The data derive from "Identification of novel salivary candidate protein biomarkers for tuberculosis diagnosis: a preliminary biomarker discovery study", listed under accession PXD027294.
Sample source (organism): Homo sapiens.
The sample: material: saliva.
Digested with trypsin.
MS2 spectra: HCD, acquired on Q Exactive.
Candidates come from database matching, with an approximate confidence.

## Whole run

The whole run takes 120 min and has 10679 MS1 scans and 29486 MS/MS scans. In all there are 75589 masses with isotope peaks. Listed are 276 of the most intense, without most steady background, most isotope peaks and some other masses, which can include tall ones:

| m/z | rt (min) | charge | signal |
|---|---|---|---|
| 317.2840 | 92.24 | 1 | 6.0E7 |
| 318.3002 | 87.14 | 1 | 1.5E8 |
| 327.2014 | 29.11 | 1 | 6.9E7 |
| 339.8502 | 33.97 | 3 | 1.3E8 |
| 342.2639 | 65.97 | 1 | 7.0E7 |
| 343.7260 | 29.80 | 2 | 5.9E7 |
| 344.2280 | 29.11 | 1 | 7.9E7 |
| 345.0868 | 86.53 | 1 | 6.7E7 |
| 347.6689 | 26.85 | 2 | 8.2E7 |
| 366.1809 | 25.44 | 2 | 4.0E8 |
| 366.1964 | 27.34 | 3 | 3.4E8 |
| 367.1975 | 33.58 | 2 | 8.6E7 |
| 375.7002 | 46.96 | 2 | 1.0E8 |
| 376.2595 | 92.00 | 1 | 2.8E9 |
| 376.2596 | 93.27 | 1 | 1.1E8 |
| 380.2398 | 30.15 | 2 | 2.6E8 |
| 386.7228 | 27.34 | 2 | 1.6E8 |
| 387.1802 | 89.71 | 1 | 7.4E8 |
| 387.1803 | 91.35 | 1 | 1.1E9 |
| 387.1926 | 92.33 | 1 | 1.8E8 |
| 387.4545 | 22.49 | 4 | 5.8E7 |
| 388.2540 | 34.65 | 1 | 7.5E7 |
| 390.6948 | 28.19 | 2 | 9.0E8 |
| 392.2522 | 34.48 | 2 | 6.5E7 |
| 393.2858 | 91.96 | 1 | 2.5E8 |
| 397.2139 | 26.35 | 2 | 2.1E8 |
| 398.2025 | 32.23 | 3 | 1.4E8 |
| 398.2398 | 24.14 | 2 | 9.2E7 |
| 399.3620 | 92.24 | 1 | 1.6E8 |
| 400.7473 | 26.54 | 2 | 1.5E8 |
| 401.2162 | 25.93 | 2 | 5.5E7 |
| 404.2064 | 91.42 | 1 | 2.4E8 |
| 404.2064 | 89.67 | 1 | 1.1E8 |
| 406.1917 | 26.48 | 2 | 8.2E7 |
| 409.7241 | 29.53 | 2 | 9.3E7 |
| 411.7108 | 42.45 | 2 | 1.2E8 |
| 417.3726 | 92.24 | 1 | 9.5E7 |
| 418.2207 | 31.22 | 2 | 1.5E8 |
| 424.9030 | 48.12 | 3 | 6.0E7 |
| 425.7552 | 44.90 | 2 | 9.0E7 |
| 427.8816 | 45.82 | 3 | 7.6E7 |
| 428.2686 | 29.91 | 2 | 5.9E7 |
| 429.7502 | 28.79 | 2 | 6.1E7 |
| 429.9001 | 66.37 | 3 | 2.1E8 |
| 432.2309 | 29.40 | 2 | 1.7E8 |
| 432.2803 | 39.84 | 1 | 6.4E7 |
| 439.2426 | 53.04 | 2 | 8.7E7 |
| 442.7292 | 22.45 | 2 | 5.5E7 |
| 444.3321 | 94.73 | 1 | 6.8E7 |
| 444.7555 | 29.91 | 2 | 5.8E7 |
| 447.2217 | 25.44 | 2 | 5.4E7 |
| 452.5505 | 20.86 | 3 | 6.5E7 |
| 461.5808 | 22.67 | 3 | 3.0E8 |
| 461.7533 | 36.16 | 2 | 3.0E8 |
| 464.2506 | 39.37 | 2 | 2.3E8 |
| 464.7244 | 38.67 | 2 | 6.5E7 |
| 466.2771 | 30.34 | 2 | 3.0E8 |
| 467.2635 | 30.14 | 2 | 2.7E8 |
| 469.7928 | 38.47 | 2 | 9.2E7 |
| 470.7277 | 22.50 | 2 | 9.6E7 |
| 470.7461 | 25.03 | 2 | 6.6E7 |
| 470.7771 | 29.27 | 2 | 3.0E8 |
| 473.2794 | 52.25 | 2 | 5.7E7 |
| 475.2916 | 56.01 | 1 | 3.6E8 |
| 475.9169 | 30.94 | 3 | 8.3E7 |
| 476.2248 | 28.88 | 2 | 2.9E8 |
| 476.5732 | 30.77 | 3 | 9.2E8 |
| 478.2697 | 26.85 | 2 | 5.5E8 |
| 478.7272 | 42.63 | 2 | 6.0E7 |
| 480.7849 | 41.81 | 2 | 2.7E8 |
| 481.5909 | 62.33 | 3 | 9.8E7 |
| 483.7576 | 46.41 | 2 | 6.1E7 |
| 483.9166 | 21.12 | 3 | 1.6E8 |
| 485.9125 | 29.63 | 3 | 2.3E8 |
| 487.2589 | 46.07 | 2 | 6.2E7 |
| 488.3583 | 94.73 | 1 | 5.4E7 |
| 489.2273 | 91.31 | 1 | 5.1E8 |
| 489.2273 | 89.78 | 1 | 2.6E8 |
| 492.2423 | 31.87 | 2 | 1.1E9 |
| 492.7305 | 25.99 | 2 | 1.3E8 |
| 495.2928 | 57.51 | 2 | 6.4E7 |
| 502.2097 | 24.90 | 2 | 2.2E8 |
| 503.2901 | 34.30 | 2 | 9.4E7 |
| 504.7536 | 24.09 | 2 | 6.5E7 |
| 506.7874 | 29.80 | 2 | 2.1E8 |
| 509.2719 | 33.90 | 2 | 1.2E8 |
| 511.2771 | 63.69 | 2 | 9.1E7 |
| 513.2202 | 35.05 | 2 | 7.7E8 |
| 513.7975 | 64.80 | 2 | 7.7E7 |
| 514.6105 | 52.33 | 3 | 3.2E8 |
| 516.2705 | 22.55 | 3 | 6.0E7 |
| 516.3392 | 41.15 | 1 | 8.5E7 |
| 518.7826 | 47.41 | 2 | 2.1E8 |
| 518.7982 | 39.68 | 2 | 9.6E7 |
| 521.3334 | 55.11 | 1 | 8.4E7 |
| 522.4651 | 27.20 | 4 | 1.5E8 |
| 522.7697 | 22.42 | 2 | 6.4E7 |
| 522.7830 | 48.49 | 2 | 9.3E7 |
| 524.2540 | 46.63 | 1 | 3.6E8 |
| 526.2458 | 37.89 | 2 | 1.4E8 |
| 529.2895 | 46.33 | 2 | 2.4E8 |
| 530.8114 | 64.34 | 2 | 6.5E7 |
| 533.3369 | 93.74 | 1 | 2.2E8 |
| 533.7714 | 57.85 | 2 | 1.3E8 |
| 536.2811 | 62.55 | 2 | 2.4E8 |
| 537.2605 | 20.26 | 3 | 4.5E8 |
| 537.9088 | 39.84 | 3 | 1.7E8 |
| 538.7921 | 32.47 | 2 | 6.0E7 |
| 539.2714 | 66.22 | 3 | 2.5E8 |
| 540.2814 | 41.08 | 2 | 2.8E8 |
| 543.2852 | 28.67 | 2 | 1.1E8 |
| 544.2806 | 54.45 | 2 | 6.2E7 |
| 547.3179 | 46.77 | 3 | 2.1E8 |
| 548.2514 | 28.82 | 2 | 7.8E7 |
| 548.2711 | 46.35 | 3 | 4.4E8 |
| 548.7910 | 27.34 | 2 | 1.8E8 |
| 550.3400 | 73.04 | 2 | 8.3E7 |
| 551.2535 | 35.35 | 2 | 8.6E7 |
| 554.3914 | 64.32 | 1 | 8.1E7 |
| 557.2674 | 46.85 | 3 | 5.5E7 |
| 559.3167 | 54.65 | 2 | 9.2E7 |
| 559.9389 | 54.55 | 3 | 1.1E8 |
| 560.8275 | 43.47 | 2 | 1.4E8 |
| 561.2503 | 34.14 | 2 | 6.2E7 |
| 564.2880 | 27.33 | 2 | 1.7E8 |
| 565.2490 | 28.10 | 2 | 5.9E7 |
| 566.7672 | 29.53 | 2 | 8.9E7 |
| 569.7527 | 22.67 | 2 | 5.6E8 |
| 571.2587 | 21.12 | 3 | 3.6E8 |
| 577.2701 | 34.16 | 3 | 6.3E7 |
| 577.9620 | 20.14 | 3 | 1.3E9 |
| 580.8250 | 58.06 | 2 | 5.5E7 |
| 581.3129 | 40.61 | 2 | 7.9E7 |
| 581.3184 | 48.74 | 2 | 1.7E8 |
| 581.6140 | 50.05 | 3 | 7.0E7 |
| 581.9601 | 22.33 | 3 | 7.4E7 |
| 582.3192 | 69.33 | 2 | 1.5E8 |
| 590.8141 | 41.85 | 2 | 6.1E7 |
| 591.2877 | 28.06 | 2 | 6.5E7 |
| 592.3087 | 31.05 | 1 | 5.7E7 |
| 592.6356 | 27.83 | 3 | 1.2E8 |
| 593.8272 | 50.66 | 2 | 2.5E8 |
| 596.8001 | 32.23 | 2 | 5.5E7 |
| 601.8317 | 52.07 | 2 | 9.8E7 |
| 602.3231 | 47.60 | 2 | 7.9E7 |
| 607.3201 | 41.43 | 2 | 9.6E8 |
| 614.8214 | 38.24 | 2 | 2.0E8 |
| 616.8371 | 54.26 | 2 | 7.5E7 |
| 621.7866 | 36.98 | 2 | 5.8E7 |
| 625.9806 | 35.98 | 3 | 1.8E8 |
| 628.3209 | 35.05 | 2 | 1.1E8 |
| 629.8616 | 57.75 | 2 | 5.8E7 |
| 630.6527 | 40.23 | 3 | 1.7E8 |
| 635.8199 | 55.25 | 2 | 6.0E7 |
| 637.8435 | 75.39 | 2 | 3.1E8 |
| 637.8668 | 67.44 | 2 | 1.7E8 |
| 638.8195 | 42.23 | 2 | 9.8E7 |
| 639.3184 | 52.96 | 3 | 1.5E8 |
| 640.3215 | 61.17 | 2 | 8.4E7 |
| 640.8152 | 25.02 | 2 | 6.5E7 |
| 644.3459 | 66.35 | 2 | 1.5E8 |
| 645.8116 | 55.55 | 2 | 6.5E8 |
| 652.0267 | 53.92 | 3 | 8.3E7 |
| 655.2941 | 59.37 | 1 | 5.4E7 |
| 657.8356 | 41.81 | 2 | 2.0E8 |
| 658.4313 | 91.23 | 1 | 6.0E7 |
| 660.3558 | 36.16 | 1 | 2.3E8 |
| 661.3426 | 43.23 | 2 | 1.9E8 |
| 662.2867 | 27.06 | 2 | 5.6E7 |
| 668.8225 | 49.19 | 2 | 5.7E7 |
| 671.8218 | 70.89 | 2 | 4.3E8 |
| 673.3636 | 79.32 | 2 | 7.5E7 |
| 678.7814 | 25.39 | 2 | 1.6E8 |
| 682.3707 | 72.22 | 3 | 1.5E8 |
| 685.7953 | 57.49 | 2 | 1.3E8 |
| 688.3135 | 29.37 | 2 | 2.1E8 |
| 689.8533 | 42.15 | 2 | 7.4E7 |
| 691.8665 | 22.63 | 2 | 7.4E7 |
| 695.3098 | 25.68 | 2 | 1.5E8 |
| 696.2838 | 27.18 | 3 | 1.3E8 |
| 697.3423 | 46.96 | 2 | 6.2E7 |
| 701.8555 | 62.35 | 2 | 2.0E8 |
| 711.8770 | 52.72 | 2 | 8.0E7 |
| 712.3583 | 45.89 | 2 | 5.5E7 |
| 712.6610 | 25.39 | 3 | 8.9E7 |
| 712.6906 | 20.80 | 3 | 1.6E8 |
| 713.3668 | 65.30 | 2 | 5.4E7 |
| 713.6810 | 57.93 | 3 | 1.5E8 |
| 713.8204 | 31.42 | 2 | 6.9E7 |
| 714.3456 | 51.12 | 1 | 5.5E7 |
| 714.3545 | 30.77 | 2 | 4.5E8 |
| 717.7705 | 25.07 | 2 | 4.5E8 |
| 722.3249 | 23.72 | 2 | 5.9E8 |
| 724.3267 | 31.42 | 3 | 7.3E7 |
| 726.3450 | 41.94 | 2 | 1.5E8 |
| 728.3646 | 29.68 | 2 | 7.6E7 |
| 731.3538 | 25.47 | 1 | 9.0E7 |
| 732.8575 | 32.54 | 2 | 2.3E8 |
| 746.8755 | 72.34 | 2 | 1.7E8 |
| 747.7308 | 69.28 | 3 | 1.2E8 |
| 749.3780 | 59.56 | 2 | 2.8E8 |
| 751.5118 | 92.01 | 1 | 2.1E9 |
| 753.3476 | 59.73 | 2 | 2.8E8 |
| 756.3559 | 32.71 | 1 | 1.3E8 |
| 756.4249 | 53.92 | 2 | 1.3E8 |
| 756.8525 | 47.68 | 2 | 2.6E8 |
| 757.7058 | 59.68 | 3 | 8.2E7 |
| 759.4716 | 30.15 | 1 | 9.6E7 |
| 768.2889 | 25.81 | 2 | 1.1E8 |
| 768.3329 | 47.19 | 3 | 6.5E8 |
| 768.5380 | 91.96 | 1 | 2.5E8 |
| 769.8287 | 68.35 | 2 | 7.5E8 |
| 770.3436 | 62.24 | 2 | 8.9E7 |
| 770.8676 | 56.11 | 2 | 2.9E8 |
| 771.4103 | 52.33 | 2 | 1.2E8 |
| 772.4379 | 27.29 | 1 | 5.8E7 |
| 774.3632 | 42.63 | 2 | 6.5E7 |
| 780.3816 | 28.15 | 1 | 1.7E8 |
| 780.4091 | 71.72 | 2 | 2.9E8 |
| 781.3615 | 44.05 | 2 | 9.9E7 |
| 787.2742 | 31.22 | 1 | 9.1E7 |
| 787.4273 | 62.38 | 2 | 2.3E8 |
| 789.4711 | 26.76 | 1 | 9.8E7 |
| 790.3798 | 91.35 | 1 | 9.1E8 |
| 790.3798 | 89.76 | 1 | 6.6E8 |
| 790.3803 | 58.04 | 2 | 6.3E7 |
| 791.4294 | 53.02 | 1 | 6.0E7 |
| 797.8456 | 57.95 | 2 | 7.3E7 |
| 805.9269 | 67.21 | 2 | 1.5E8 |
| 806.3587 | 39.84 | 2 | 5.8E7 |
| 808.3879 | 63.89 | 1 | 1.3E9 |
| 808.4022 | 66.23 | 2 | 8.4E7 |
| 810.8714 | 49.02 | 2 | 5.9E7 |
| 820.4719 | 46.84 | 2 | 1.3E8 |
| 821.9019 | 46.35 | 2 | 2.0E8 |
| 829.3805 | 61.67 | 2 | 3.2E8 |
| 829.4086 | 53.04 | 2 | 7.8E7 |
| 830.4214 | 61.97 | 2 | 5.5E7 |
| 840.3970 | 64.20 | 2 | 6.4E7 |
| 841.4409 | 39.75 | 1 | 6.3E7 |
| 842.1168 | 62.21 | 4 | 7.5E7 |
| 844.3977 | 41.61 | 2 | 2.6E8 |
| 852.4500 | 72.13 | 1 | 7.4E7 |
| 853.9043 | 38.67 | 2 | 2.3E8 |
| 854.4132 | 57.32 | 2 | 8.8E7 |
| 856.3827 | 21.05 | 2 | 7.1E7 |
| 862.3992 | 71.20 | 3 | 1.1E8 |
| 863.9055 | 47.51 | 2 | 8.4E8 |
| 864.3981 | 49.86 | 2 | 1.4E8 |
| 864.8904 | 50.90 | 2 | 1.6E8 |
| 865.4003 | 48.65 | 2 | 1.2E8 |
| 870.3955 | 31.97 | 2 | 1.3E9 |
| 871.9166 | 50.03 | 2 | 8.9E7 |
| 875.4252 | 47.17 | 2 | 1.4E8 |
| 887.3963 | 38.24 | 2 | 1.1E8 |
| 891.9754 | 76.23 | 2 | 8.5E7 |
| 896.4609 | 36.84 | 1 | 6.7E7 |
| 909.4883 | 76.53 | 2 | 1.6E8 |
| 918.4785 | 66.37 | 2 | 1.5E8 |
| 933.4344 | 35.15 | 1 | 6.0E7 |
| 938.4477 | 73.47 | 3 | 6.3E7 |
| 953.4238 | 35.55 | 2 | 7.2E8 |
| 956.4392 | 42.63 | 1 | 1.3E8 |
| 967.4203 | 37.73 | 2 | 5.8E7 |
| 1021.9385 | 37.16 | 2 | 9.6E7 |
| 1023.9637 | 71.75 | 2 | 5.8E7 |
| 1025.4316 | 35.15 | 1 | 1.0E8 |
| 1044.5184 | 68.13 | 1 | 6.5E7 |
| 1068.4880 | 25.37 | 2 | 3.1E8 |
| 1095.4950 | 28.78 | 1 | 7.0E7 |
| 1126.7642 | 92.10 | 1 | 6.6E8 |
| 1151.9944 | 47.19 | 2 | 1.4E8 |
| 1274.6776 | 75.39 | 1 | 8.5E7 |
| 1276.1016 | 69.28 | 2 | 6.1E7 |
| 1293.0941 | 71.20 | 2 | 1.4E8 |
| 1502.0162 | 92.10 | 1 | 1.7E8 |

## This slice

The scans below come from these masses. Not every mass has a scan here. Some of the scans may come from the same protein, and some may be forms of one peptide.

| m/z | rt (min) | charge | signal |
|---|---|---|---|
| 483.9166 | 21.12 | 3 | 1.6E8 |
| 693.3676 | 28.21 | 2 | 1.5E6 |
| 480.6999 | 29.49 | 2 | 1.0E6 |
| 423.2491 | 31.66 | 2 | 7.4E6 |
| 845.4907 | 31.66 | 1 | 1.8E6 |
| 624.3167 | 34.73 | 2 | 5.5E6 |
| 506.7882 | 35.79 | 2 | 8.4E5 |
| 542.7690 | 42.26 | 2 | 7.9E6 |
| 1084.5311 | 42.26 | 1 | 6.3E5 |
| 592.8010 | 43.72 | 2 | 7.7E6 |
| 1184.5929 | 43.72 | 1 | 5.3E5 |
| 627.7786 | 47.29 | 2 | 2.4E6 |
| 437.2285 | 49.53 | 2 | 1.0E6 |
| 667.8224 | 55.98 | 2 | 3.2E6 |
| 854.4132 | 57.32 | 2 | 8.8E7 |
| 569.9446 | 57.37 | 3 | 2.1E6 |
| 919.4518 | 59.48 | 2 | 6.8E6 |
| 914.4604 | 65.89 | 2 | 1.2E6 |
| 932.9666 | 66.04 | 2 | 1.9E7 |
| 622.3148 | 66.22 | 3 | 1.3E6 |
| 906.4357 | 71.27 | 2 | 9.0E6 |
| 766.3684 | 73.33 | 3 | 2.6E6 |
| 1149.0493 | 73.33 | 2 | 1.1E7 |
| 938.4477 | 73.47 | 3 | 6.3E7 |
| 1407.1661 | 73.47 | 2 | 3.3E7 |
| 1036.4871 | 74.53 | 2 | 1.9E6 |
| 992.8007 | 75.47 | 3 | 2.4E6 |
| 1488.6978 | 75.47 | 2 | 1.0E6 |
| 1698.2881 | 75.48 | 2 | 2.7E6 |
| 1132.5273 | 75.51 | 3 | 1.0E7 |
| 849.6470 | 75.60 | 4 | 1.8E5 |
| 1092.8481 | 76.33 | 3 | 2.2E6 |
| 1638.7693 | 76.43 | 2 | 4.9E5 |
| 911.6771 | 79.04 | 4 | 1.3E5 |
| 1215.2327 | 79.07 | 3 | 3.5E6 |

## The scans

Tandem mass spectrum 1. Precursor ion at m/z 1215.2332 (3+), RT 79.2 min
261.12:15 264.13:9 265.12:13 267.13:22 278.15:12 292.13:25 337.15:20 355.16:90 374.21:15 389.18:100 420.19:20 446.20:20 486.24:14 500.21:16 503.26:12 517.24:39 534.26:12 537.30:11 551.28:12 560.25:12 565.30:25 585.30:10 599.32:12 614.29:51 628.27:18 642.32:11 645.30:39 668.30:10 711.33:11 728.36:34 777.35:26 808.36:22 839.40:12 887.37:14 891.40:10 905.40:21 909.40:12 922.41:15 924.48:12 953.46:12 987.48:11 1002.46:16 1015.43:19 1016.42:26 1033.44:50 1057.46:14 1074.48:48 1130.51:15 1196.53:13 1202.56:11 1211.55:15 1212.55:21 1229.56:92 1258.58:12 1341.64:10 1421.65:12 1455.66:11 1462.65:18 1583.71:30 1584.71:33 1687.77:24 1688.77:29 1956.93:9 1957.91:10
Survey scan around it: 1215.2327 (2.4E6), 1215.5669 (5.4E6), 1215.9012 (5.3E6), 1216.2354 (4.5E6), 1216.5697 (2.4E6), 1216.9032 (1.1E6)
Matched peaks:
267.13	y2
1074.48	y8
1202.56	y9
1462.65	y11
1687.77	y13
905.40	b8
1033.44	b9
1130.51	b10
1229.56	b11
1455.66	b13
1583.71	b14
1956.93	b17
668.30	y5-H2O
1057.46	y8-NH3
887.37	b8-H2O
1015.43	b9-H2O
1016.42	b9-NH3
1211.55	b11-H2O
1212.55	b11-NH3
337.15	internal PEQ-H2O
355.16	internal PEQ
374.21	internal PLY
389.18	internal PYQ
420.19	internal QYQ
446.20	internal GPYQ
486.24	internal PYQP
517.24	internal QPYQ
551.28	internal PVPEQ
565.30	internal PEQPL
585.30	internal PYQPV
599.32	internal PLYPQ
614.29	internal PQPYQ
645.30	internal PQYQQ
728.36	internal PEQPLY
777.35	internal PYQPQY
808.36	internal PQYQQY
1584.71	b14 13C
1688.77	y13 13C
Putative peptide: FGYGYGPYQPVPEQPLYPQPYQPQYQQYTF (prob. 90%)

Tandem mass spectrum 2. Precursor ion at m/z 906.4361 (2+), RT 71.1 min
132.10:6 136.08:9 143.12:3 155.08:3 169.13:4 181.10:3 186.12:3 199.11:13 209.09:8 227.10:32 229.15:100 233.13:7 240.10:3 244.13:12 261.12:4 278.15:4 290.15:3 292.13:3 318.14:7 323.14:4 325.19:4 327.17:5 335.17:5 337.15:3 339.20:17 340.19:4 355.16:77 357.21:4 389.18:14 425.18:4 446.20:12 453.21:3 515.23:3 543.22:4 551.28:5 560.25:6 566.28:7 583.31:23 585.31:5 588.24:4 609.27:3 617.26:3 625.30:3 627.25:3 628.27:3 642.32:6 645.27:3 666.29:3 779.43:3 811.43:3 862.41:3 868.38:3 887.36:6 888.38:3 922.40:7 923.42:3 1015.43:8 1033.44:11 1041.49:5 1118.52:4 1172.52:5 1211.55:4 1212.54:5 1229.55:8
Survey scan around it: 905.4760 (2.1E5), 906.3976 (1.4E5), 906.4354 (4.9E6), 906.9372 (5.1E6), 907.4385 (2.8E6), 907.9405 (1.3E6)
Matched peaks:
132.10	y1
229.15	y2
357.21	y3
583.31	y5
779.43	y7
425.18	b4
588.24	b5
645.27	b6
1033.44	b9
1229.55	b11
339.20	y3-H2O
340.19	y3-NH3
566.28	y5-NH3
627.25	b6-H2O
887.36	b8-H2O
1015.43	b9-H2O
1211.55	b11-H2O
1212.54	b11-NH3
560.25	a5
318.14	internal YGP
325.19	internal QPV
337.15	internal PEQ-H2O
355.16	internal PEQ
389.18	internal PYQ
446.20	internal GPYQ
551.28	internal PVPEQ
585.31	internal PYQPV
136.08	imm. Y
Putative peptide: FGYGYGPYQPVPEQPL (prob. 99%)

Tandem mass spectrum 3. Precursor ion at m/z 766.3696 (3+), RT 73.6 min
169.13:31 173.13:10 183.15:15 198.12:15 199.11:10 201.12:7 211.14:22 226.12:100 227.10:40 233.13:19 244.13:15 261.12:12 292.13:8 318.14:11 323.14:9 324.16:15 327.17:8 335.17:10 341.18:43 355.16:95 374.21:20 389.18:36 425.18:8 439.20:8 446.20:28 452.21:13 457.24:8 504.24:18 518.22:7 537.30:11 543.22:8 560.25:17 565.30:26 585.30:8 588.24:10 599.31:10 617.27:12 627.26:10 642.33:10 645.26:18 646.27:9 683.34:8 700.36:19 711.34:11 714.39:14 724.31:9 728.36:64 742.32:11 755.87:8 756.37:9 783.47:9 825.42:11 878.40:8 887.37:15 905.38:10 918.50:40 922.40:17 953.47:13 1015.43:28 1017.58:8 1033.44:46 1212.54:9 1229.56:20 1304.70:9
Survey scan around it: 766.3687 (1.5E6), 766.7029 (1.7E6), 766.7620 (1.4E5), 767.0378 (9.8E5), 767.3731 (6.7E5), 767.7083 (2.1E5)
Compared with scan 2, the neutral mass is about 485.23 Da heavier. Shared peaks include that scan's b4, b5, b6, b9 and b11.
Matched peaks:
244.13	y2
341.18	y3
504.24	y4
425.18	b4
588.24	b5
645.26	b6
742.32	b7
905.38	b8
1033.44	b9
1229.56	b11
226.12	y2-H2O
227.10	y2-NH3
324.16	y3-NH3
825.42	y7-NH3
953.47	y8-H2O
627.26	b6-H2O
724.31	b7-H2O
887.37	b8-H2O
1015.43	b9-H2O
1212.54	b11-NH3
560.25	a5
617.27	a6
318.14	internal YGP
355.16	internal PEQ
374.21	internal PLY
389.18	internal PYQ
446.20	internal GPYQ
452.21	internal PEQP
565.30	internal PEQPL
585.30	internal PYQPV
599.31	internal PLYPQ
728.36	internal PEQPLY
Putative peptide: FGYGYGPYQPVPEQPLYPQP (prob. 99%)

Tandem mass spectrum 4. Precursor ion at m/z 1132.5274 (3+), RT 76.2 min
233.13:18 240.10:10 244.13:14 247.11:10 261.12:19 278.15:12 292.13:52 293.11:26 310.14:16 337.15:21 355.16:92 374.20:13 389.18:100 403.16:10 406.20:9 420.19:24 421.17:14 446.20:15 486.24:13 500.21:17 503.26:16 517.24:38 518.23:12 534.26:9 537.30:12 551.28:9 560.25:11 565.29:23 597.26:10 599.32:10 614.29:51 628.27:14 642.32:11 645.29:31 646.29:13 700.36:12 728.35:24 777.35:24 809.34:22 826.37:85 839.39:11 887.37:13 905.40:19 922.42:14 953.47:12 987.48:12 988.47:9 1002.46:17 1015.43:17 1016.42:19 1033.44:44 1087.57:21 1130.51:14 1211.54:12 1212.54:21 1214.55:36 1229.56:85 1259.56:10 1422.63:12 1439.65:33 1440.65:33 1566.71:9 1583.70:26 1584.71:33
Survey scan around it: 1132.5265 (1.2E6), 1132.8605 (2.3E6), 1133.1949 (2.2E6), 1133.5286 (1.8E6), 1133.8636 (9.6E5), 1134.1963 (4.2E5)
Relative to scan 1, the neutral mass is about 248.12 Da lighter. The peaks in common include that scan's b8, b9, b10, b11 and b14. Shifted by that mass: scan 1's y8 to 826.37 (y6 here), y11 to 1214.55 (y9 here), y13 to 1439.65 (y11 here).
Matched peaks:
310.14	y2
826.37	y6
1214.55	y9
1439.65	y11
905.40	b8
1033.44	b9
1130.51	b10
1229.56	b11
1583.70	b14
292.13	y2-H2O
293.11	y2-NH3
420.19	y3-H2O
421.17	y3-NH3
809.34	y6-NH3
1422.63	y11-NH3
887.37	b8-H2O
1015.43	b9-H2O
1016.42	b9-NH3
1211.54	b11-H2O
1212.54	b11-NH3
1566.71	b14-NH3
337.15	internal PEQ-H2O
355.16	internal PEQ
374.20	internal PLY
389.18	internal PYQ
446.20	internal GPYQ
486.24	internal PYQP
517.24	internal QPYQ
551.28	internal PVPEQ
565.29	internal PEQPL
599.32	internal PLYPQ
614.29	internal PQPYQ
645.29	internal PQYQQ
777.35	internal PYQPQY
1440.65	y11 13C
1584.71	b14 13C
Putative peptide: FGYGYGPYQPVPEQPLYPQPYQPQYQQY (prob. 90%)

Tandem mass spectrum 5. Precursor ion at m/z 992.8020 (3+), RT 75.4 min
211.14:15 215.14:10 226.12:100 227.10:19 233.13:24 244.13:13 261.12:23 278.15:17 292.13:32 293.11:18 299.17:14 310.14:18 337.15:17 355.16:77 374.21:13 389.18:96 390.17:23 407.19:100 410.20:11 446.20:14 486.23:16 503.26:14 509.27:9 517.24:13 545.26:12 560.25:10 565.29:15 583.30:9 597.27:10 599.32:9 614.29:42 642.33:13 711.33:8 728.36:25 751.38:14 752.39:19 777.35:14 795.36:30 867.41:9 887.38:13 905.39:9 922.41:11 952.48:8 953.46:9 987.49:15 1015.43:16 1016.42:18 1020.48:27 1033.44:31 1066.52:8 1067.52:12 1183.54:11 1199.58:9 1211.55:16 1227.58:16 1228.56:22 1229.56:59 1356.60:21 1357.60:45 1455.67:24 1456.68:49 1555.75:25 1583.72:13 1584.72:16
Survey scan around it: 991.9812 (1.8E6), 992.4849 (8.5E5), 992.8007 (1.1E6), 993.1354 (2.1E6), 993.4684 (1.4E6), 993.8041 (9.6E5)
Relative to scan 4, this peptide measures about 419.18 Da lighter. The two peak together, so the shorter may have broken off the longer in the ion source. Recurring here: scan 4's b8, b9, b11, b14 and y2. Moved by the same mass: that scan's y6 to 407.19 (y3 here), y9 to 795.36 (y6 here), y11 to 1020.48 (y8 here).
Matched peaks:
310.14	y2
407.19	y3
795.36	y6
1020.48	y8
1183.54	y9
905.39	b8
1033.44	b9
1229.56	b11
1455.67	b13
1583.72	b14
292.13	y2-H2O
293.11	y2-NH3
389.18	y3-H2O
390.17	y3-NH3
517.24	y4-H2O
887.38	b8-H2O
1015.43	b9-H2O
1016.42	b9-NH3
1211.55	b11-H2O
337.15	internal PEQ-H2O
355.16	internal PEQ
374.21	internal PLY
446.20	internal GPYQ
486.23	internal PYQP
565.29	internal PEQPL
599.32	internal PLYPQ
614.29	internal PQPYQ
728.36	internal PEQPLY
1584.72	b14 13C
Putative peptide: FGYGYGPYQPVPEQPLYPQPYQPQY (prob. 90%)

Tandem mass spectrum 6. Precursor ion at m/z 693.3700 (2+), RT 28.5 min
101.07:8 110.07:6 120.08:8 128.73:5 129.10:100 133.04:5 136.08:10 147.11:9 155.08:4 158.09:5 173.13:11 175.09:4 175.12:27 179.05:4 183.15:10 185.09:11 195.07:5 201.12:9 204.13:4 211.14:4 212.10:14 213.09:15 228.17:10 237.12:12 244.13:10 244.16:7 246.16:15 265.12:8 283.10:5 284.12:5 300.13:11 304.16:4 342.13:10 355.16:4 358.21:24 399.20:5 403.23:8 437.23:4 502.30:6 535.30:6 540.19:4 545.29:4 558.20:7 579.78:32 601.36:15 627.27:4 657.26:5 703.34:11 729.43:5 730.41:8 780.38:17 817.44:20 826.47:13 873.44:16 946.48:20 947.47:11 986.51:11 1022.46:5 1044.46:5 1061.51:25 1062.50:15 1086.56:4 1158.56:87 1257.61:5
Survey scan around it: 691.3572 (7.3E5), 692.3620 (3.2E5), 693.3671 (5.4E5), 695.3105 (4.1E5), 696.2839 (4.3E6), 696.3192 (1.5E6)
Matched peaks:
175.12	y1
304.16	y2
403.23	y3
502.30	y4
601.36	y5
730.41	y6
817.44	y7
946.48	y8
1061.51	y9
1158.56	y10
579.78	y10^2+
228.17	b2
158.09	y1-NH3
211.14	b2-NH3
342.13	internal PDE
558.20	internal PDESE
Putative peptide: KVPDESEVVVER (prob. 99%)

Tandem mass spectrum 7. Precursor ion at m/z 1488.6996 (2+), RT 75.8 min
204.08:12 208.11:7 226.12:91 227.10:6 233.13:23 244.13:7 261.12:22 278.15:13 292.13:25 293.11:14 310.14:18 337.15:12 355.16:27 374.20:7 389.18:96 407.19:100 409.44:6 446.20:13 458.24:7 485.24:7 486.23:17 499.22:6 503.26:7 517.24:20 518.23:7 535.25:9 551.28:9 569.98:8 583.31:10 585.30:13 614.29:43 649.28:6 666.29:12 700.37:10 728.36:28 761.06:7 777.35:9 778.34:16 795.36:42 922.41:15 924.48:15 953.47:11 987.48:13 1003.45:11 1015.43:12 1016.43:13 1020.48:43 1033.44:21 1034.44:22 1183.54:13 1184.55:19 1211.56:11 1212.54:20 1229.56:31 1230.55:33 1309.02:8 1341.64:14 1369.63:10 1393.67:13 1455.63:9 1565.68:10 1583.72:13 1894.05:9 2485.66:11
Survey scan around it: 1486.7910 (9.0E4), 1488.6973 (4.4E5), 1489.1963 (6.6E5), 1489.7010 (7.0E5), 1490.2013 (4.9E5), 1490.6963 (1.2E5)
The same neutral mass as scan 5, in a different charge state and at about the same time. Shared peaks include that scan's b9, b11, b14, y2, y3, y6, y8 and y9.
Matched peaks:
310.14	y2
407.19	y3
535.25	y4
795.36	y6
1020.48	y8
1183.54	y9
1393.67	y11
1033.44	b9
1229.56	b11
1455.63	b13
1583.72	b14
292.13	y2-H2O
293.11	y2-NH3
389.18	y3-H2O
517.24	y4-H2O
518.23	y4-NH3
778.34	y6-NH3
1003.45	y8-NH3
1015.43	b9-H2O
1016.43	b9-NH3
1211.56	b11-H2O
1212.54	b11-NH3
1565.68	b14-H2O
337.15	internal PEQ-H2O
355.16	internal PEQ
374.20	internal PLY
446.20	internal GPYQ
486.23	internal PYQP
551.28	internal PVPEQ
585.30	internal PYQPV
614.29	internal PQPYQ
728.36	internal PEQPLY
1034.44	b9 13C
1184.55	y9 13C
1230.55	b11 13C
Putative peptide: FGYGYGPYQPVPEQPLYPQPYQPQY (prob. 90%)

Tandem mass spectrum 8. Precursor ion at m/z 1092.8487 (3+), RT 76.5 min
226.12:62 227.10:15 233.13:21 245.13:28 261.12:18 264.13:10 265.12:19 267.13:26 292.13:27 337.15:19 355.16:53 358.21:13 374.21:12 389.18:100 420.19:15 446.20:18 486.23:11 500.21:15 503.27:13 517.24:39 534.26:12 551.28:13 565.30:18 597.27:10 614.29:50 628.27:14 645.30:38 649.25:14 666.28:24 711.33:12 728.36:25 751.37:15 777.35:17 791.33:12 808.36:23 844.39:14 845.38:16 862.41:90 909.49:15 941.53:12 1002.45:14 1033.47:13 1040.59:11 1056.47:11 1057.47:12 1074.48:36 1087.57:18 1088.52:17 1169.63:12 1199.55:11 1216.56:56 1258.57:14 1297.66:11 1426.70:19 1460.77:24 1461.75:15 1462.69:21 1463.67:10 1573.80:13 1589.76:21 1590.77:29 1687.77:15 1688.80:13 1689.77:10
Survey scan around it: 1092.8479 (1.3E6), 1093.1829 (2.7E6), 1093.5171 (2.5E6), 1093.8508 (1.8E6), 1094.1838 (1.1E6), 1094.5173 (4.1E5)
Relative to scan 1, the neutral mass is about 367.15 Da lighter. Recurring here: that scan's y2, y8 and y13. Moved by the same mass: scan 1's b9 to 666.28 (b6 here), b11 to 862.41 (b8 here), b14 to 1216.56 (b11 here), b17 to 1589.76 (b14 here).
Matched peaks:
267.13	y2
1074.48	y8
1687.77	y13
666.28	b6
862.41	b8
1216.56	b11
1426.70	b13
1589.76	b14
1056.47	y8-H2O
1057.47	y8-NH3
844.39	b8-H2O
845.38	b8-NH3
337.15	internal PEQ-H2O
355.16	internal PEQ
374.21	internal PLY
389.18	internal PYQ
420.19	internal QYQ
446.20	internal GPYQ
486.23	internal PYQP
517.24	internal QPYQ
551.28	internal PVPEQ
565.30	internal PEQPL
614.29	internal PQPYQ
645.30	internal PQYQQ
728.36	internal PEQPLY
777.35	internal PYQPQY
808.36	internal PQYQQY
1590.77	b14 13C
Putative peptide: GYGPYQPVPEQPLYPQPYQPQYQQYTF (prob. 90%)

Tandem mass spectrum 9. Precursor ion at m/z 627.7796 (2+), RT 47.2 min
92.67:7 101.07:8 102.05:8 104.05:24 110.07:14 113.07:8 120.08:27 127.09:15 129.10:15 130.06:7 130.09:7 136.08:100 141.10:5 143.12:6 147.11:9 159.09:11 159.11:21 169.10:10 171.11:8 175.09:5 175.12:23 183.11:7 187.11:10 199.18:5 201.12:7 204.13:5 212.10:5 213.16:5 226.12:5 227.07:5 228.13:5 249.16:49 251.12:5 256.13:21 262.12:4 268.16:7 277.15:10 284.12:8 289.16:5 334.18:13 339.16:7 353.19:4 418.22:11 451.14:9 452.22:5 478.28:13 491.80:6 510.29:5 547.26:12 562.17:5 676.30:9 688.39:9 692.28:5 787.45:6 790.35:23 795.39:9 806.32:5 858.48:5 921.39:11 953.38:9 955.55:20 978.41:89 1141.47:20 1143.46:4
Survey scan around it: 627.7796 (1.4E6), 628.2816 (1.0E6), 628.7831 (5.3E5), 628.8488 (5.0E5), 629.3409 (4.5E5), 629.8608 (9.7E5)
Matched peaks:
175.12	y1
418.22	y3
547.26	y4
676.30	y5
790.35	y6
921.39	y7
978.41	y8
1141.47	y9
277.15	b2
334.18	b3
249.16	a2
102.05	imm. E
104.05	imm. M
136.08	imm. Y
159.09	imm. W
Putative peptide: LYGMNEEGWR (prob. 99%)

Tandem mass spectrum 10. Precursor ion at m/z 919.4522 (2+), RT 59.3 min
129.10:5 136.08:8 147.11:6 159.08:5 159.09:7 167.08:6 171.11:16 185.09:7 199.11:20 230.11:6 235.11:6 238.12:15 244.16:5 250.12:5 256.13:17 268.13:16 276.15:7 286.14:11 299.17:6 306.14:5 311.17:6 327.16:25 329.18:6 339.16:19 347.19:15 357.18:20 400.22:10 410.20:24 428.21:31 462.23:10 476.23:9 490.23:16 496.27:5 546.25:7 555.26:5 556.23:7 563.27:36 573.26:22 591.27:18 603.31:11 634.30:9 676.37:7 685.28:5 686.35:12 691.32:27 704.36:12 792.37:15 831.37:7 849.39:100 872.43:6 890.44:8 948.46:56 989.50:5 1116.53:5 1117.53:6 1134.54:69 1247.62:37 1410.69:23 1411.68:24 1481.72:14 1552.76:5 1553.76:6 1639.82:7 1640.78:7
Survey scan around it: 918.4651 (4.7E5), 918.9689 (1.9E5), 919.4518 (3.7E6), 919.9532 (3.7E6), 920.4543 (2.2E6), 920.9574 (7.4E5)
Matched peaks:
147.11	y1
276.15	y2
347.19	y3
476.23	y4
634.30	y6
691.32	y7
792.37	y8
849.39	y9
948.46	y10
1134.54	y11
1247.62	y12
1410.69	y13
1481.72	y14
1552.76	y15
199.11	b2
286.14	b3
357.18	b4
428.21	b5
591.27	b6
704.36	b7
890.44	b8
989.50	b9
129.10	y1-H2O
329.18	y3-H2O
831.37	y9-H2O
1116.53	y11-H2O
268.13	b3-H2O
339.16	b4-H2O
410.20	b5-H2O
573.26	b6-H2O
686.35	b7-H2O
872.43	b8-H2O
171.11	a2
400.22	a5
159.08	internal SA
167.08	internal PS-H2O
185.09	internal PS
230.11	internal SAA
235.11	internal AY
238.12	internal PSA-H2O
256.13	internal PSA
306.14	internal AAY
327.16	internal PSAA
490.23	internal PSAAY
603.31	internal PSAAYL
136.08	imm. Y
159.09	imm. W
1117.53	y11-H2O 13C
1411.68	y13 13C
1553.76	y15 13C
Putative peptide: TPSAAYLWVGTGASEAEK (prob. 99%)

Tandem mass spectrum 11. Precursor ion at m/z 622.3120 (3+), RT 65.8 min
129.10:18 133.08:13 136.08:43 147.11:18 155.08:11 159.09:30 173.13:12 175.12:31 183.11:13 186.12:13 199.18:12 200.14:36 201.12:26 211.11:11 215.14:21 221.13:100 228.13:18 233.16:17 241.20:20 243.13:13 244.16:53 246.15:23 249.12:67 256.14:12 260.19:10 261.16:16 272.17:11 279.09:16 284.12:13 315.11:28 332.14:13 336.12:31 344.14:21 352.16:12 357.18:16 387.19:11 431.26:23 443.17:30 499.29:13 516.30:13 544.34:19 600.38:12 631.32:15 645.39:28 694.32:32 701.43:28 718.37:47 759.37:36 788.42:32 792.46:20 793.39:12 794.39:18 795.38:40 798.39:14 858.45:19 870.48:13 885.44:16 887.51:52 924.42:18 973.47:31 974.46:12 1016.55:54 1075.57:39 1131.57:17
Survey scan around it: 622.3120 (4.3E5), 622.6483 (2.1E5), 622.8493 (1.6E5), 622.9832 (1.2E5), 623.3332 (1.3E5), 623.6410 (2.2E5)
Matched peaks:
147.11	y1
260.19	y2
431.26	y4
544.34	y5
645.39	y6
792.46	y7
1075.57	y10
759.37	y14^2+
249.12	b2
129.10	y1-H2O
221.13	a2
284.12	internal PGE
315.11	internal PGC[+57.0215]
443.17	internal PGC[+57.0215]Q
Putative peptide: TFVPGC[+57.0215]QPGEFTLGNIK (prob. 99%)

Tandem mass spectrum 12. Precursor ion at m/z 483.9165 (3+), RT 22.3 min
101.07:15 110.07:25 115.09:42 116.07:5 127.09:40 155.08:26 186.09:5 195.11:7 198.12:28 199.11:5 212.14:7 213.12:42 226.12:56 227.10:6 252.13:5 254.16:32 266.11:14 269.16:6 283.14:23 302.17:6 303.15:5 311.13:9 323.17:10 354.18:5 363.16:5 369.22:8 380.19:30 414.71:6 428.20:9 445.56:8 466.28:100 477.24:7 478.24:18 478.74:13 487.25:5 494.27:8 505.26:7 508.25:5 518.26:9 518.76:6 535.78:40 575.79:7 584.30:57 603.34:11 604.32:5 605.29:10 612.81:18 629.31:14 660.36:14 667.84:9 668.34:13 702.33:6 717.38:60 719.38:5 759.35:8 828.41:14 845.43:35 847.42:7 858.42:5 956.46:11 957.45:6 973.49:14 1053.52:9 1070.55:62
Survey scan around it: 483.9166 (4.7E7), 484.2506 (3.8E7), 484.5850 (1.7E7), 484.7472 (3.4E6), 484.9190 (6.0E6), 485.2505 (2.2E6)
Matched peaks: none
Putative peptide: no reliable match

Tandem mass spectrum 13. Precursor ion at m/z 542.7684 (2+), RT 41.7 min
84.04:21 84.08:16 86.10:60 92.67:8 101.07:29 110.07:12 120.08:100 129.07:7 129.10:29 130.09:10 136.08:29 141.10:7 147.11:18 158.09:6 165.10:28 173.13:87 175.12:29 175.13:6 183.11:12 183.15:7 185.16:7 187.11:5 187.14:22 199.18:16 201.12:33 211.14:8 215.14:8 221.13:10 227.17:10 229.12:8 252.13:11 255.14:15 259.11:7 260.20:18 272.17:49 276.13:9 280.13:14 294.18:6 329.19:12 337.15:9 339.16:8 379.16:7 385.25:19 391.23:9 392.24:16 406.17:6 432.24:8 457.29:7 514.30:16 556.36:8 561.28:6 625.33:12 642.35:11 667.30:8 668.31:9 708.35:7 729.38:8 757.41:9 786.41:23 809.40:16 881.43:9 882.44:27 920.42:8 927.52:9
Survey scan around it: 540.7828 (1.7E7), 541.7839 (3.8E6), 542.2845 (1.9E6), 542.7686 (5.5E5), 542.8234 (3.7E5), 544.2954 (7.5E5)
Matched peaks:
147.11	y1
260.20	y2
432.24	y4
561.28	y5
708.35	y6
809.40	y7
276.13	b2
129.10	y1-H2O
130.09	y1-NH3
259.11	b2-NH3
84.04	imm. E-H2O
84.08	imm. K-NH3
86.10	imm. L/I
101.07	imm. Q
120.08	imm. F
Putative peptide: FQTFEGDLK (prob. 99%)

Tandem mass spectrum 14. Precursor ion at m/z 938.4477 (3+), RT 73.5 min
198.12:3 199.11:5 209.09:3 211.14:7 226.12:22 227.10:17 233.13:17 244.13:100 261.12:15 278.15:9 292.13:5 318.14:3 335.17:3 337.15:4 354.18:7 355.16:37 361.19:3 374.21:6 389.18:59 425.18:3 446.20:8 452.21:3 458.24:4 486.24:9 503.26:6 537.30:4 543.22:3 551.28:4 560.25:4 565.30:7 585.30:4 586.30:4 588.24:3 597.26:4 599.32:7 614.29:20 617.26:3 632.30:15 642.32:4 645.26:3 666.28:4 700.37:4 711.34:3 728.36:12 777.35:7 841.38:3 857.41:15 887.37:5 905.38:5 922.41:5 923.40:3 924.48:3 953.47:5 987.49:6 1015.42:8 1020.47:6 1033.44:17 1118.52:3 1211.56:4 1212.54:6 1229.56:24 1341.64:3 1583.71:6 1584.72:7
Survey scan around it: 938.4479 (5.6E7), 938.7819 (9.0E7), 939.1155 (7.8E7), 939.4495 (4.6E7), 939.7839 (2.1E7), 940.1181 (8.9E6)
Against scan 5, the neutral mass is about 163.06 Da lighter. Shared peaks include that scan's b8, b9, b11 and b14. Shifted by that mass: that scan's y3 to 244.13 (y2 here), y6 to 632.30 (y5 here), y8 to 857.41 (y7 here), y9 to 1020.47 (y8 here).
Matched peaks:
244.13	y2
632.30	y5
857.41	y7
1020.47	y8
425.18	b4
588.24	b5
645.26	b6
905.38	b8
1033.44	b9
1229.56	b11
1583.71	b14
226.12	y2-H2O
227.10	y2-NH3
354.18	y3-H2O
355.16	y3-NH3
1341.64	y11-NH3
887.37	b8-H2O
1015.42	b9-H2O
1211.56	b11-H2O
560.25	a5
211.14	internal PL
233.13	internal PY-CO
261.12	internal PY
292.13	internal YQ
318.14	internal YGP
374.21	internal PLY
389.18	internal PYQ
446.20	internal GPYQ
452.21	internal PEQP
486.24	internal PYQP
551.28	internal PVPEQ
565.30	internal PEQPL
585.30	internal PYQPV
599.32	internal PLYPQ
614.29	internal PQPYQ
711.34	internal PQPYQP
728.36	internal PEQPLY
1584.72	b14 13C
Putative peptide: FGYGYGPYQPVPEQPLYPQPYQPQ (prob. 90%)

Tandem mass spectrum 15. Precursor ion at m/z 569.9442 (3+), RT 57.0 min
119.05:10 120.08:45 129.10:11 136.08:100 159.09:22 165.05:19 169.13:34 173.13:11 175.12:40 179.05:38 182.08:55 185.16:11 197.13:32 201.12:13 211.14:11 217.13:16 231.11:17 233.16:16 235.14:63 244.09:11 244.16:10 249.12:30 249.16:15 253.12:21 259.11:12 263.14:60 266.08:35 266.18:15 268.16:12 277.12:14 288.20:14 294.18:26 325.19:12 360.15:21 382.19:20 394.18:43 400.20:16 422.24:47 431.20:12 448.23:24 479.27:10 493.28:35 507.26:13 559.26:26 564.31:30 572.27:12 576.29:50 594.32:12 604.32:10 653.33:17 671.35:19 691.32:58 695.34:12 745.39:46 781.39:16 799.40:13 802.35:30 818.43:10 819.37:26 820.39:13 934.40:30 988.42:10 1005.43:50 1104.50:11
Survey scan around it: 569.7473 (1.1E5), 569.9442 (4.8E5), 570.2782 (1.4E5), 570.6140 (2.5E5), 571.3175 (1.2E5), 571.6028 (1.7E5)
Matched peaks:
175.12	y1
288.20	y2
448.23	y3
576.29	y4
691.32	y5
819.37	y6
934.40	y7
1005.43	y8
1104.50	y9
263.14	b2
394.18	b3
507.26	b4
604.32	b5
559.26	y4-NH3
802.35	y6-NH3
988.42	y8-NH3
235.14	a2
479.27	a4
169.13	internal PV-CO
197.13	internal PV
211.14	internal LP
244.09	internal DQ
268.16	internal PVA
136.08	imm. Y
Putative peptide: YVMLPVADQDQC[+57.0215]IR (prob. 99%)

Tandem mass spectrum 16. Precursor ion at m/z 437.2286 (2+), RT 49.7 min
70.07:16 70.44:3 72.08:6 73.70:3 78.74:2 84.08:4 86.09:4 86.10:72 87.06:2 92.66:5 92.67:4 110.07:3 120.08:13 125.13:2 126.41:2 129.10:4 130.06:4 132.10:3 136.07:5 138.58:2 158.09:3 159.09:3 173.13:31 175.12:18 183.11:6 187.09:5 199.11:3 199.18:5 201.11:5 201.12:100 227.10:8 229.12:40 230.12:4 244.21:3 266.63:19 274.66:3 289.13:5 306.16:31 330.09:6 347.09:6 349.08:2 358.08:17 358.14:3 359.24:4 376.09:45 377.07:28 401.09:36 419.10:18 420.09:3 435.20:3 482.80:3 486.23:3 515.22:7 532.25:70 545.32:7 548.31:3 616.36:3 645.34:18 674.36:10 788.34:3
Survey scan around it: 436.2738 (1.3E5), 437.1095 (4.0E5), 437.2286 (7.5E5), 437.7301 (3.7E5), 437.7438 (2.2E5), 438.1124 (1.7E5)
Matched peaks:
175.12	y1
306.16	y2
435.20	y3
532.25	y4
266.63	y4^2+
645.34	y5
229.12	b2
158.09	y1-NH3
289.13	y2-NH3
515.22	y4-NH3
201.12	a2
199.11	internal PE-CO
227.10	internal PE
358.14	internal PEM
70.07	imm. P
86.10	imm. L/I
Putative peptide: DLLPEMR (prob. 99%)

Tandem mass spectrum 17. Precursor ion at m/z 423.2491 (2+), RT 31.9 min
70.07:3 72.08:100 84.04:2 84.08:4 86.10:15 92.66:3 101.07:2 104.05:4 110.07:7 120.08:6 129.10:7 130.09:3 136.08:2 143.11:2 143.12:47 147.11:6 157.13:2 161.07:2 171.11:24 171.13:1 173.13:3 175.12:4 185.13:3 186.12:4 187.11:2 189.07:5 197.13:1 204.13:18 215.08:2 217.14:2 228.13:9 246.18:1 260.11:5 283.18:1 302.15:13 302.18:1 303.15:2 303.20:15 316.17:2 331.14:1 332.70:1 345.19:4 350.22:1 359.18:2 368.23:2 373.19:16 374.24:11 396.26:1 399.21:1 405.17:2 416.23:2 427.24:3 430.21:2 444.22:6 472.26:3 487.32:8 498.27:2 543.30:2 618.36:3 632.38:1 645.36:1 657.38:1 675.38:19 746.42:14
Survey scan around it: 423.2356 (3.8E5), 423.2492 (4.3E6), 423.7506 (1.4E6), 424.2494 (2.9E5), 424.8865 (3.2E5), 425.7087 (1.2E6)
Matched peaks:
147.11	y1
204.13	y2
303.20	y3
374.24	y4
487.32	y5
618.36	y6
675.38	y7
746.42	y8
171.11	b2
228.13	b3
359.18	b4
472.26	b5
543.30	b6
129.10	y1-H2O
130.09	y1-NH3
186.12	y2-H2O
187.11	y2-NH3
143.12	a2
157.13	internal LA-CO
161.07	internal GM-CO
185.13	internal LA
189.07	internal GM
260.11	internal AGM
302.15	internal GML
316.17	internal MLA
373.19	internal AGML
72.08	imm. V
84.08	imm. K-NH3
86.10	imm. L/I
104.05	imm. M
Putative peptide: VAGMLAVGK (prob. 99%)

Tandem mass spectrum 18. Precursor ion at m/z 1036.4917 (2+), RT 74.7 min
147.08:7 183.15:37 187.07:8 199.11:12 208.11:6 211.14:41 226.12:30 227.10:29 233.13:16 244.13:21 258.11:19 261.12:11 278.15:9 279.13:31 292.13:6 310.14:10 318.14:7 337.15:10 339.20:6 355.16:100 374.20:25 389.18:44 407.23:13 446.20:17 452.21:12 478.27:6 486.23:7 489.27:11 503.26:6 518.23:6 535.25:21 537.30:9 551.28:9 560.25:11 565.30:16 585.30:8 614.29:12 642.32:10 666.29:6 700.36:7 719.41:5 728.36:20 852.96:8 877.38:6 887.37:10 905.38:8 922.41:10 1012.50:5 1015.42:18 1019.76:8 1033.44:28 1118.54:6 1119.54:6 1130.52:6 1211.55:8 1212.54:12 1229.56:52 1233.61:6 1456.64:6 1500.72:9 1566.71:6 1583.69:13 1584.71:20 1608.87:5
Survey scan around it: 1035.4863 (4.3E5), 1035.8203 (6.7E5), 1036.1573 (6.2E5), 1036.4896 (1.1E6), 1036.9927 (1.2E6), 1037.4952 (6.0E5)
Compared with scan 3, the neutral mass is about 225.12 Da lighter. The peaks in common include that scan's b8, b9 and b11. Shifted by that mass: that scan's y4 to 279.13 (y2 here).
Matched peaks:
279.13	y2
489.27	y4
905.38	b8
1033.44	b9
1229.56	b11
1583.69	b14
261.12	y2-H2O
374.20	y3-H2O
728.36	y6-H2O
887.37	b8-H2O
1015.42	b9-H2O
1211.55	b11-H2O
1212.54	b11-NH3
318.14	internal YGP
337.15	internal PEQ-H2O
339.20	internal QPL
355.16	internal PEQ
389.18	internal PYQ
446.20	internal GPYQ
452.21	internal PEQP
486.23	internal PYQP
551.28	internal PVPEQ
565.30	internal PEQPL
585.30	internal PYQPV
1584.71	b14 13C
Putative peptide: FGYGYGPYQPVPEQPLYP (prob. 90%)

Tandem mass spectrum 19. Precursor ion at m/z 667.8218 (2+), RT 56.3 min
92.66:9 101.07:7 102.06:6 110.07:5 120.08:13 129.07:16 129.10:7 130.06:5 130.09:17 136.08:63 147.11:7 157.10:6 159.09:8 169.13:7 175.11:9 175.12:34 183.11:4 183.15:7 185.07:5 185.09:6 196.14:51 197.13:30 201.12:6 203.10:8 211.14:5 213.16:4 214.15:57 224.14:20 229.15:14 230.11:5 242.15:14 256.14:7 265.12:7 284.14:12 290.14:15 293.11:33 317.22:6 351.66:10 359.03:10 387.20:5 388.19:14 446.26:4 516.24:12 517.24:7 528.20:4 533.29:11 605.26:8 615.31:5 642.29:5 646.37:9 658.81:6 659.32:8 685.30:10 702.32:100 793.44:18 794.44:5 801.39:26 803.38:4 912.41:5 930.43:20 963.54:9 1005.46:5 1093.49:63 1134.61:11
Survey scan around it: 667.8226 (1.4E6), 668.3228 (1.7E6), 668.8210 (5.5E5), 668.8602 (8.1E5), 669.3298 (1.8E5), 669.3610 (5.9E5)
Matched peaks:
175.12	y1
290.14	y2
605.26	y4
702.32	y5
351.66	y5^2+
801.39	y6
930.43	y7
1093.49	y8
242.15	b2
685.30	y5-NH3
912.41	y7-H2O
224.14	b2-H2O
387.20	b3-H2O
388.19	b3-NH3
516.24	b4-H2O
615.31	b5-H2O
101.07	a1
214.15	a2
658.81	precursor-H2O^2+
169.13	internal VP-CO
197.13	internal VP
256.14	internal PW-CO
265.12	internal YE-CO
284.14	internal PW
293.11	internal YE
528.20	internal PWED
102.06	imm. E
136.08	imm. Y
159.09	imm. W
659.32	precursor-H2O^2+ 13C
Putative peptide: QIYEVPWEDR (prob. 99%)

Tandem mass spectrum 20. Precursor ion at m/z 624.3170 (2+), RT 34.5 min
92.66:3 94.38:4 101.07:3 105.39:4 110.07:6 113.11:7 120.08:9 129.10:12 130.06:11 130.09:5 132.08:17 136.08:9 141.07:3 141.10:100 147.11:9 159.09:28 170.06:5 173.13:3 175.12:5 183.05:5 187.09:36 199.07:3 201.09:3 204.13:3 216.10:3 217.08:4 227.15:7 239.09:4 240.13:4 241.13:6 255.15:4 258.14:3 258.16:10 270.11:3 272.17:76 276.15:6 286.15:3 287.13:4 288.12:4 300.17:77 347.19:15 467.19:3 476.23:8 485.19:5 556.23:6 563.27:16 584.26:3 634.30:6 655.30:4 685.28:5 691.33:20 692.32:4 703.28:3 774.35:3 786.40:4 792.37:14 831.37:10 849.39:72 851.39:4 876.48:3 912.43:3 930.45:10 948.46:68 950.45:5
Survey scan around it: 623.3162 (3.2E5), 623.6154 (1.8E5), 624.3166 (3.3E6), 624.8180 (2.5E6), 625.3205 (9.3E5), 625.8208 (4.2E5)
Compared with scan 10, the neutral mass is about 590.27 Da lighter. Shared peaks include that scan's y2, y3, y4, y6, y7, y8, y9 and y10. Shifted by that mass: that scan's b8 to 300.17 (b2 here).
Matched peaks:
147.11	y1
276.15	y2
347.19	y3
476.23	y4
563.27	y5
634.30	y6
691.33	y7
792.37	y8
849.39	y9
948.46	y10
300.17	b2
129.10	y1-H2O
130.09	y1-NH3
774.35	y8-H2O
831.37	y9-H2O
930.45	y10-H2O
272.17	a2
199.07	internal SE-H2O
201.09	internal EA
216.10	internal GTG
217.08	internal SE
258.16	internal WV-CO
270.11	internal ASE-H2O
286.15	internal WV
287.13	internal GTGA
288.12	internal ASE
159.09	imm. W
Putative peptide: LWVGTGASEAEK (prob. 99%)

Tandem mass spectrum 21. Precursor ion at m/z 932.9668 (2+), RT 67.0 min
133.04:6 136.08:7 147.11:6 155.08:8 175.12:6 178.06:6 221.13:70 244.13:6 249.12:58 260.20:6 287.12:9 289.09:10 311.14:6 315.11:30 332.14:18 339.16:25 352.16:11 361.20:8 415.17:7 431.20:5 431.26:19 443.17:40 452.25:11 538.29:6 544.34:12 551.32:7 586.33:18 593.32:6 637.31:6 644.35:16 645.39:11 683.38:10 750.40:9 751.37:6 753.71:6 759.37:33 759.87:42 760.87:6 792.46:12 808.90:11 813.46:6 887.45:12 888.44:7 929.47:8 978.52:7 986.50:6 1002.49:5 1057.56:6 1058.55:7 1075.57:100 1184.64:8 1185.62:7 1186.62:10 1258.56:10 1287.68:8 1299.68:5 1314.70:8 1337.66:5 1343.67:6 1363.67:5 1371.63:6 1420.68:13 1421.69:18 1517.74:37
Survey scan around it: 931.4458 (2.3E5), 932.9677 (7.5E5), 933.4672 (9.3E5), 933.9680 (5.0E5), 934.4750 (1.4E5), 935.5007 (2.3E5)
Same neutral mass as scan 11, in a different charge state. The peaks in common include scan 11's y1, y2, y4, y5, y6, y7, y10 and y14^2+.
Matched peaks:
147.11	y1
260.20	y2
431.26	y4
544.34	y5
645.39	y6
792.46	y7
978.52	y9
1075.57	y10
538.29	y10^2+
1363.67	y12
1420.68	y13
1517.74	y14
759.37	y14^2+
808.90	y15^2+
249.12	b2
452.25	y8-H2O^2+
1057.56	y10-H2O
1058.55	y10-NH3
1185.62	y11-H2O
593.32	y11-H2O^2+
221.13	a2
155.08	internal PG
289.09	internal C[+57.0215]Q
315.11	internal PGC[+57.0215]
443.17	internal PGC[+57.0215]Q
133.04	imm. C(cam)
759.87	y14^2+ 13C
1421.69	y13 13C
Putative peptide: TFVPGC[+57.0215]QPGEFTLGNIK (prob. 99%)

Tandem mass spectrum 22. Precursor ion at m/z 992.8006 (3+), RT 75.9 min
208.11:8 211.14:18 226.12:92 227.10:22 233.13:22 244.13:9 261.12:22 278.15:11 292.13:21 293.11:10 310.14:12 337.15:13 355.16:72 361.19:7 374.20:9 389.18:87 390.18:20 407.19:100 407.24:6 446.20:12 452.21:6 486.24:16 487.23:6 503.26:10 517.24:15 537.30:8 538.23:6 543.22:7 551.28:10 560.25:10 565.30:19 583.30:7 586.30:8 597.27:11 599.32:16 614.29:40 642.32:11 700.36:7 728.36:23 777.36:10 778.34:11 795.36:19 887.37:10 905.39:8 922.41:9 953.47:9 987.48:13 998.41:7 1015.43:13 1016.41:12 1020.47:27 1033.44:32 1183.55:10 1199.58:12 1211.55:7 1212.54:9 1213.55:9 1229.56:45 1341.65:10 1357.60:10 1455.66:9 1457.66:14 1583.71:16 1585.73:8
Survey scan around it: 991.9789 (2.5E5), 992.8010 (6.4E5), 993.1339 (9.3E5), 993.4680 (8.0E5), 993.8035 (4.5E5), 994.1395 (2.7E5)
Same precursor as scan 5. Recurring here: scan 5's b9, b11, b13, b14, y2, y3, y6 and y8.
Matched peaks:
310.14	y2
407.19	y3
795.36	y6
1020.47	y8
1033.44	b9
1229.56	b11
1455.66	b13
1583.71	b14
292.13	y2-H2O
293.11	y2-NH3
389.18	y3-H2O
517.24	y4-H2O
778.34	y6-NH3
887.37	b8-H2O
1015.43	b9-H2O
1016.41	b9-NH3
1211.55	b11-H2O
1212.54	b11-NH3
337.15	internal PEQ-H2O
355.16	internal PEQ
374.20	internal PLY
446.20	internal GPYQ
452.21	internal PEQP
551.28	internal PVPEQ
565.30	internal PEQPL
599.32	internal PLYPQ
614.29	internal PQPYQ
728.36	internal PEQPLY
Putative peptide: FGYGYGPYQPVPEQPLYPQPYQPQY (prob. 90%)

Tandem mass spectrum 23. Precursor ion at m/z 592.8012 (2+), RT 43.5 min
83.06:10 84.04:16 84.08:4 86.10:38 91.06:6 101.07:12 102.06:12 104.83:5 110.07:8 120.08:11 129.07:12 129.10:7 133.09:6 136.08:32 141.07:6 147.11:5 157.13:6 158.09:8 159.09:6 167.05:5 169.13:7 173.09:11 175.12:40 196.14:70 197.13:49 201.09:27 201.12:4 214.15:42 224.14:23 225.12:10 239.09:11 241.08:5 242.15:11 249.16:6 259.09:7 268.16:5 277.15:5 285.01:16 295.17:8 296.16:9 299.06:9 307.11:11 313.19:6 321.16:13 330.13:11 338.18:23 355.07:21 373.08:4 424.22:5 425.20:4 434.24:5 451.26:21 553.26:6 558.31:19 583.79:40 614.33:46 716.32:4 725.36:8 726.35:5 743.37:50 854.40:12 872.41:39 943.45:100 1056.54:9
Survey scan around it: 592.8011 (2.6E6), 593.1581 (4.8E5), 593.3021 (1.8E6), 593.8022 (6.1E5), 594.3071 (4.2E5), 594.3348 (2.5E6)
Matched peaks:
175.12	y1
338.18	y2
451.26	y3
614.33	y4
743.37	y5
872.41	y6
943.45	y7
1056.54	y8
242.15	b2
313.19	b3
158.09	y1-NH3
321.16	y2-NH3
434.24	y3-NH3
725.36	y5-H2O
854.40	y6-H2O
224.14	b2-H2O
225.12	b2-NH3
295.17	b3-H2O
296.16	b3-NH3
424.22	b4-H2O
425.20	b4-NH3
553.26	b5-H2O
716.32	b6-H2O
101.07	a1
214.15	a2
583.79	precursor-H2O^2+
173.09	internal AE-CO
201.09	internal AE
241.08	internal EE-H2O
249.16	internal YL-CO
259.09	internal EE
277.15	internal YL
330.13	internal AEE
84.04	imm. E-H2O
86.10	imm. L/I
102.06	imm. E
136.08	imm. Y
Putative peptide: QLAEEYLYR (prob. 99%)

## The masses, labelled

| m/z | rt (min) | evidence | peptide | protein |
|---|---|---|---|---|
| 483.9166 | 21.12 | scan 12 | no label | - |
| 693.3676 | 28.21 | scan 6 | KVPDESEVVVER | TGM3 |
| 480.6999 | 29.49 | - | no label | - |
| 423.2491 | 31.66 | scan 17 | VAGMLAVGK | TGM3 |
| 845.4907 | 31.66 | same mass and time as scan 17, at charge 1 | VAGMLAVGK | TGM3 |
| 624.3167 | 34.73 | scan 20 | LWVGTGASEAEK | GSN |
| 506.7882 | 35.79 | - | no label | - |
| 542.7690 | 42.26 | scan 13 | FQTFEGDLK | MMP9 |
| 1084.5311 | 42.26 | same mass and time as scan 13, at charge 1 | FQTFEGDLK | MMP9 |
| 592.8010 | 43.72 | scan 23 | QLAEEYLYR | MMP9 |
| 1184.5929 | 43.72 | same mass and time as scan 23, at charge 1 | QLAEEYLYR | MMP9 |
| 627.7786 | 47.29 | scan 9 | LYGMNEEGWR | CTSL |
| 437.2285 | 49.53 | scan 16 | DLLPEMR | RNASET2 |
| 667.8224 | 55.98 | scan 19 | QIYEVPWEDR | CST2 |
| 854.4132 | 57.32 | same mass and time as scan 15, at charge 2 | YVMLPVADQDQC[+57.0215]IR | HP |
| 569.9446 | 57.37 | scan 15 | YVMLPVADQDQC[+57.0215]IR | HP |
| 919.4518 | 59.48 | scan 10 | TPSAAYLWVGTGASEAEK | GSN |
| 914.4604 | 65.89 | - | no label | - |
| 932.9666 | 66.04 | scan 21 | TFVPGC[+57.0215]QPGEFTLGNIK | LCN2 |
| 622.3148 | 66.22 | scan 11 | TFVPGC[+57.0215]QPGEFTLGNIK | LCN2 |
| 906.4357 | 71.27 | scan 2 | FGYGYGPYQPVPEQPL | STATH |
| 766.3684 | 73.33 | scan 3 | FGYGYGPYQPVPEQPLYPQP | STATH |
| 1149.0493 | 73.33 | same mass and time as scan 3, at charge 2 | FGYGYGPYQPVPEQPLYPQP | STATH |
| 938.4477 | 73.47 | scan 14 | FGYGYGPYQPVPEQPLYPQPYQPQ | STATH |
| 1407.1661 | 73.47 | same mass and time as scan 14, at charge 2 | FGYGYGPYQPVPEQPLYPQPYQPQ | STATH |
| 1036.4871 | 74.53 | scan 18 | FGYGYGPYQPVPEQPLYP | STATH |
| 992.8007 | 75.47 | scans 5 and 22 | FGYGYGPYQPVPEQPLYPQPYQPQY | STATH |
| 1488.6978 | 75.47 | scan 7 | FGYGYGPYQPVPEQPLYPQPYQPQY | STATH |
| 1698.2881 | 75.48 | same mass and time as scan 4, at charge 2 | FGYGYGPYQPVPEQPLYPQPYQPQYQQY | STATH |
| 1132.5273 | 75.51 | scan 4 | FGYGYGPYQPVPEQPLYPQPYQPQYQQY | STATH |
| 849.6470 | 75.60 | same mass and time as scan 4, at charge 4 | FGYGYGPYQPVPEQPLYPQPYQPQYQQY | STATH |
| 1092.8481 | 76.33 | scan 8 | GYGPYQPVPEQPLYPQPYQPQYQQYTF | STATH |
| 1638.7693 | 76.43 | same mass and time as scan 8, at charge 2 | GYGPYQPVPEQPLYPQPYQPQYQQYTF | STATH |
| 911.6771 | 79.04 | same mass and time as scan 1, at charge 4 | FGYGYGPYQPVPEQPLYPQPYQPQYQQYTF | STATH |
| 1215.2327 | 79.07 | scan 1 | FGYGYGPYQPVPEQPLYPQPYQPQYQQYTF | STATH |

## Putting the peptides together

- Scans 1, 2, 3, 4, 5, 7, 8, 14, 18 and 22: 8 peptides of Statherin (STATH, P02808). These scans cover residues 33-62 of its 62 residues.
- Scans 6 and 17: 2 peptides of Protein-glutamine gamma-glutamyltransferase E (TGM3, Q08188). These scans cover residues 489-497 and 577-588 of its 693 residues.
- Scans 10 and 20: 2 peptides of Gelsolin (GSN, P06396). These scans cover residues 598-615 of its 782 residues.
- Scans 13 and 23: 2 peptides of Matrix metalloproteinase-9 (MMP9, P14780). These scans cover residues 43-51 and 107-115 of its 707 residues.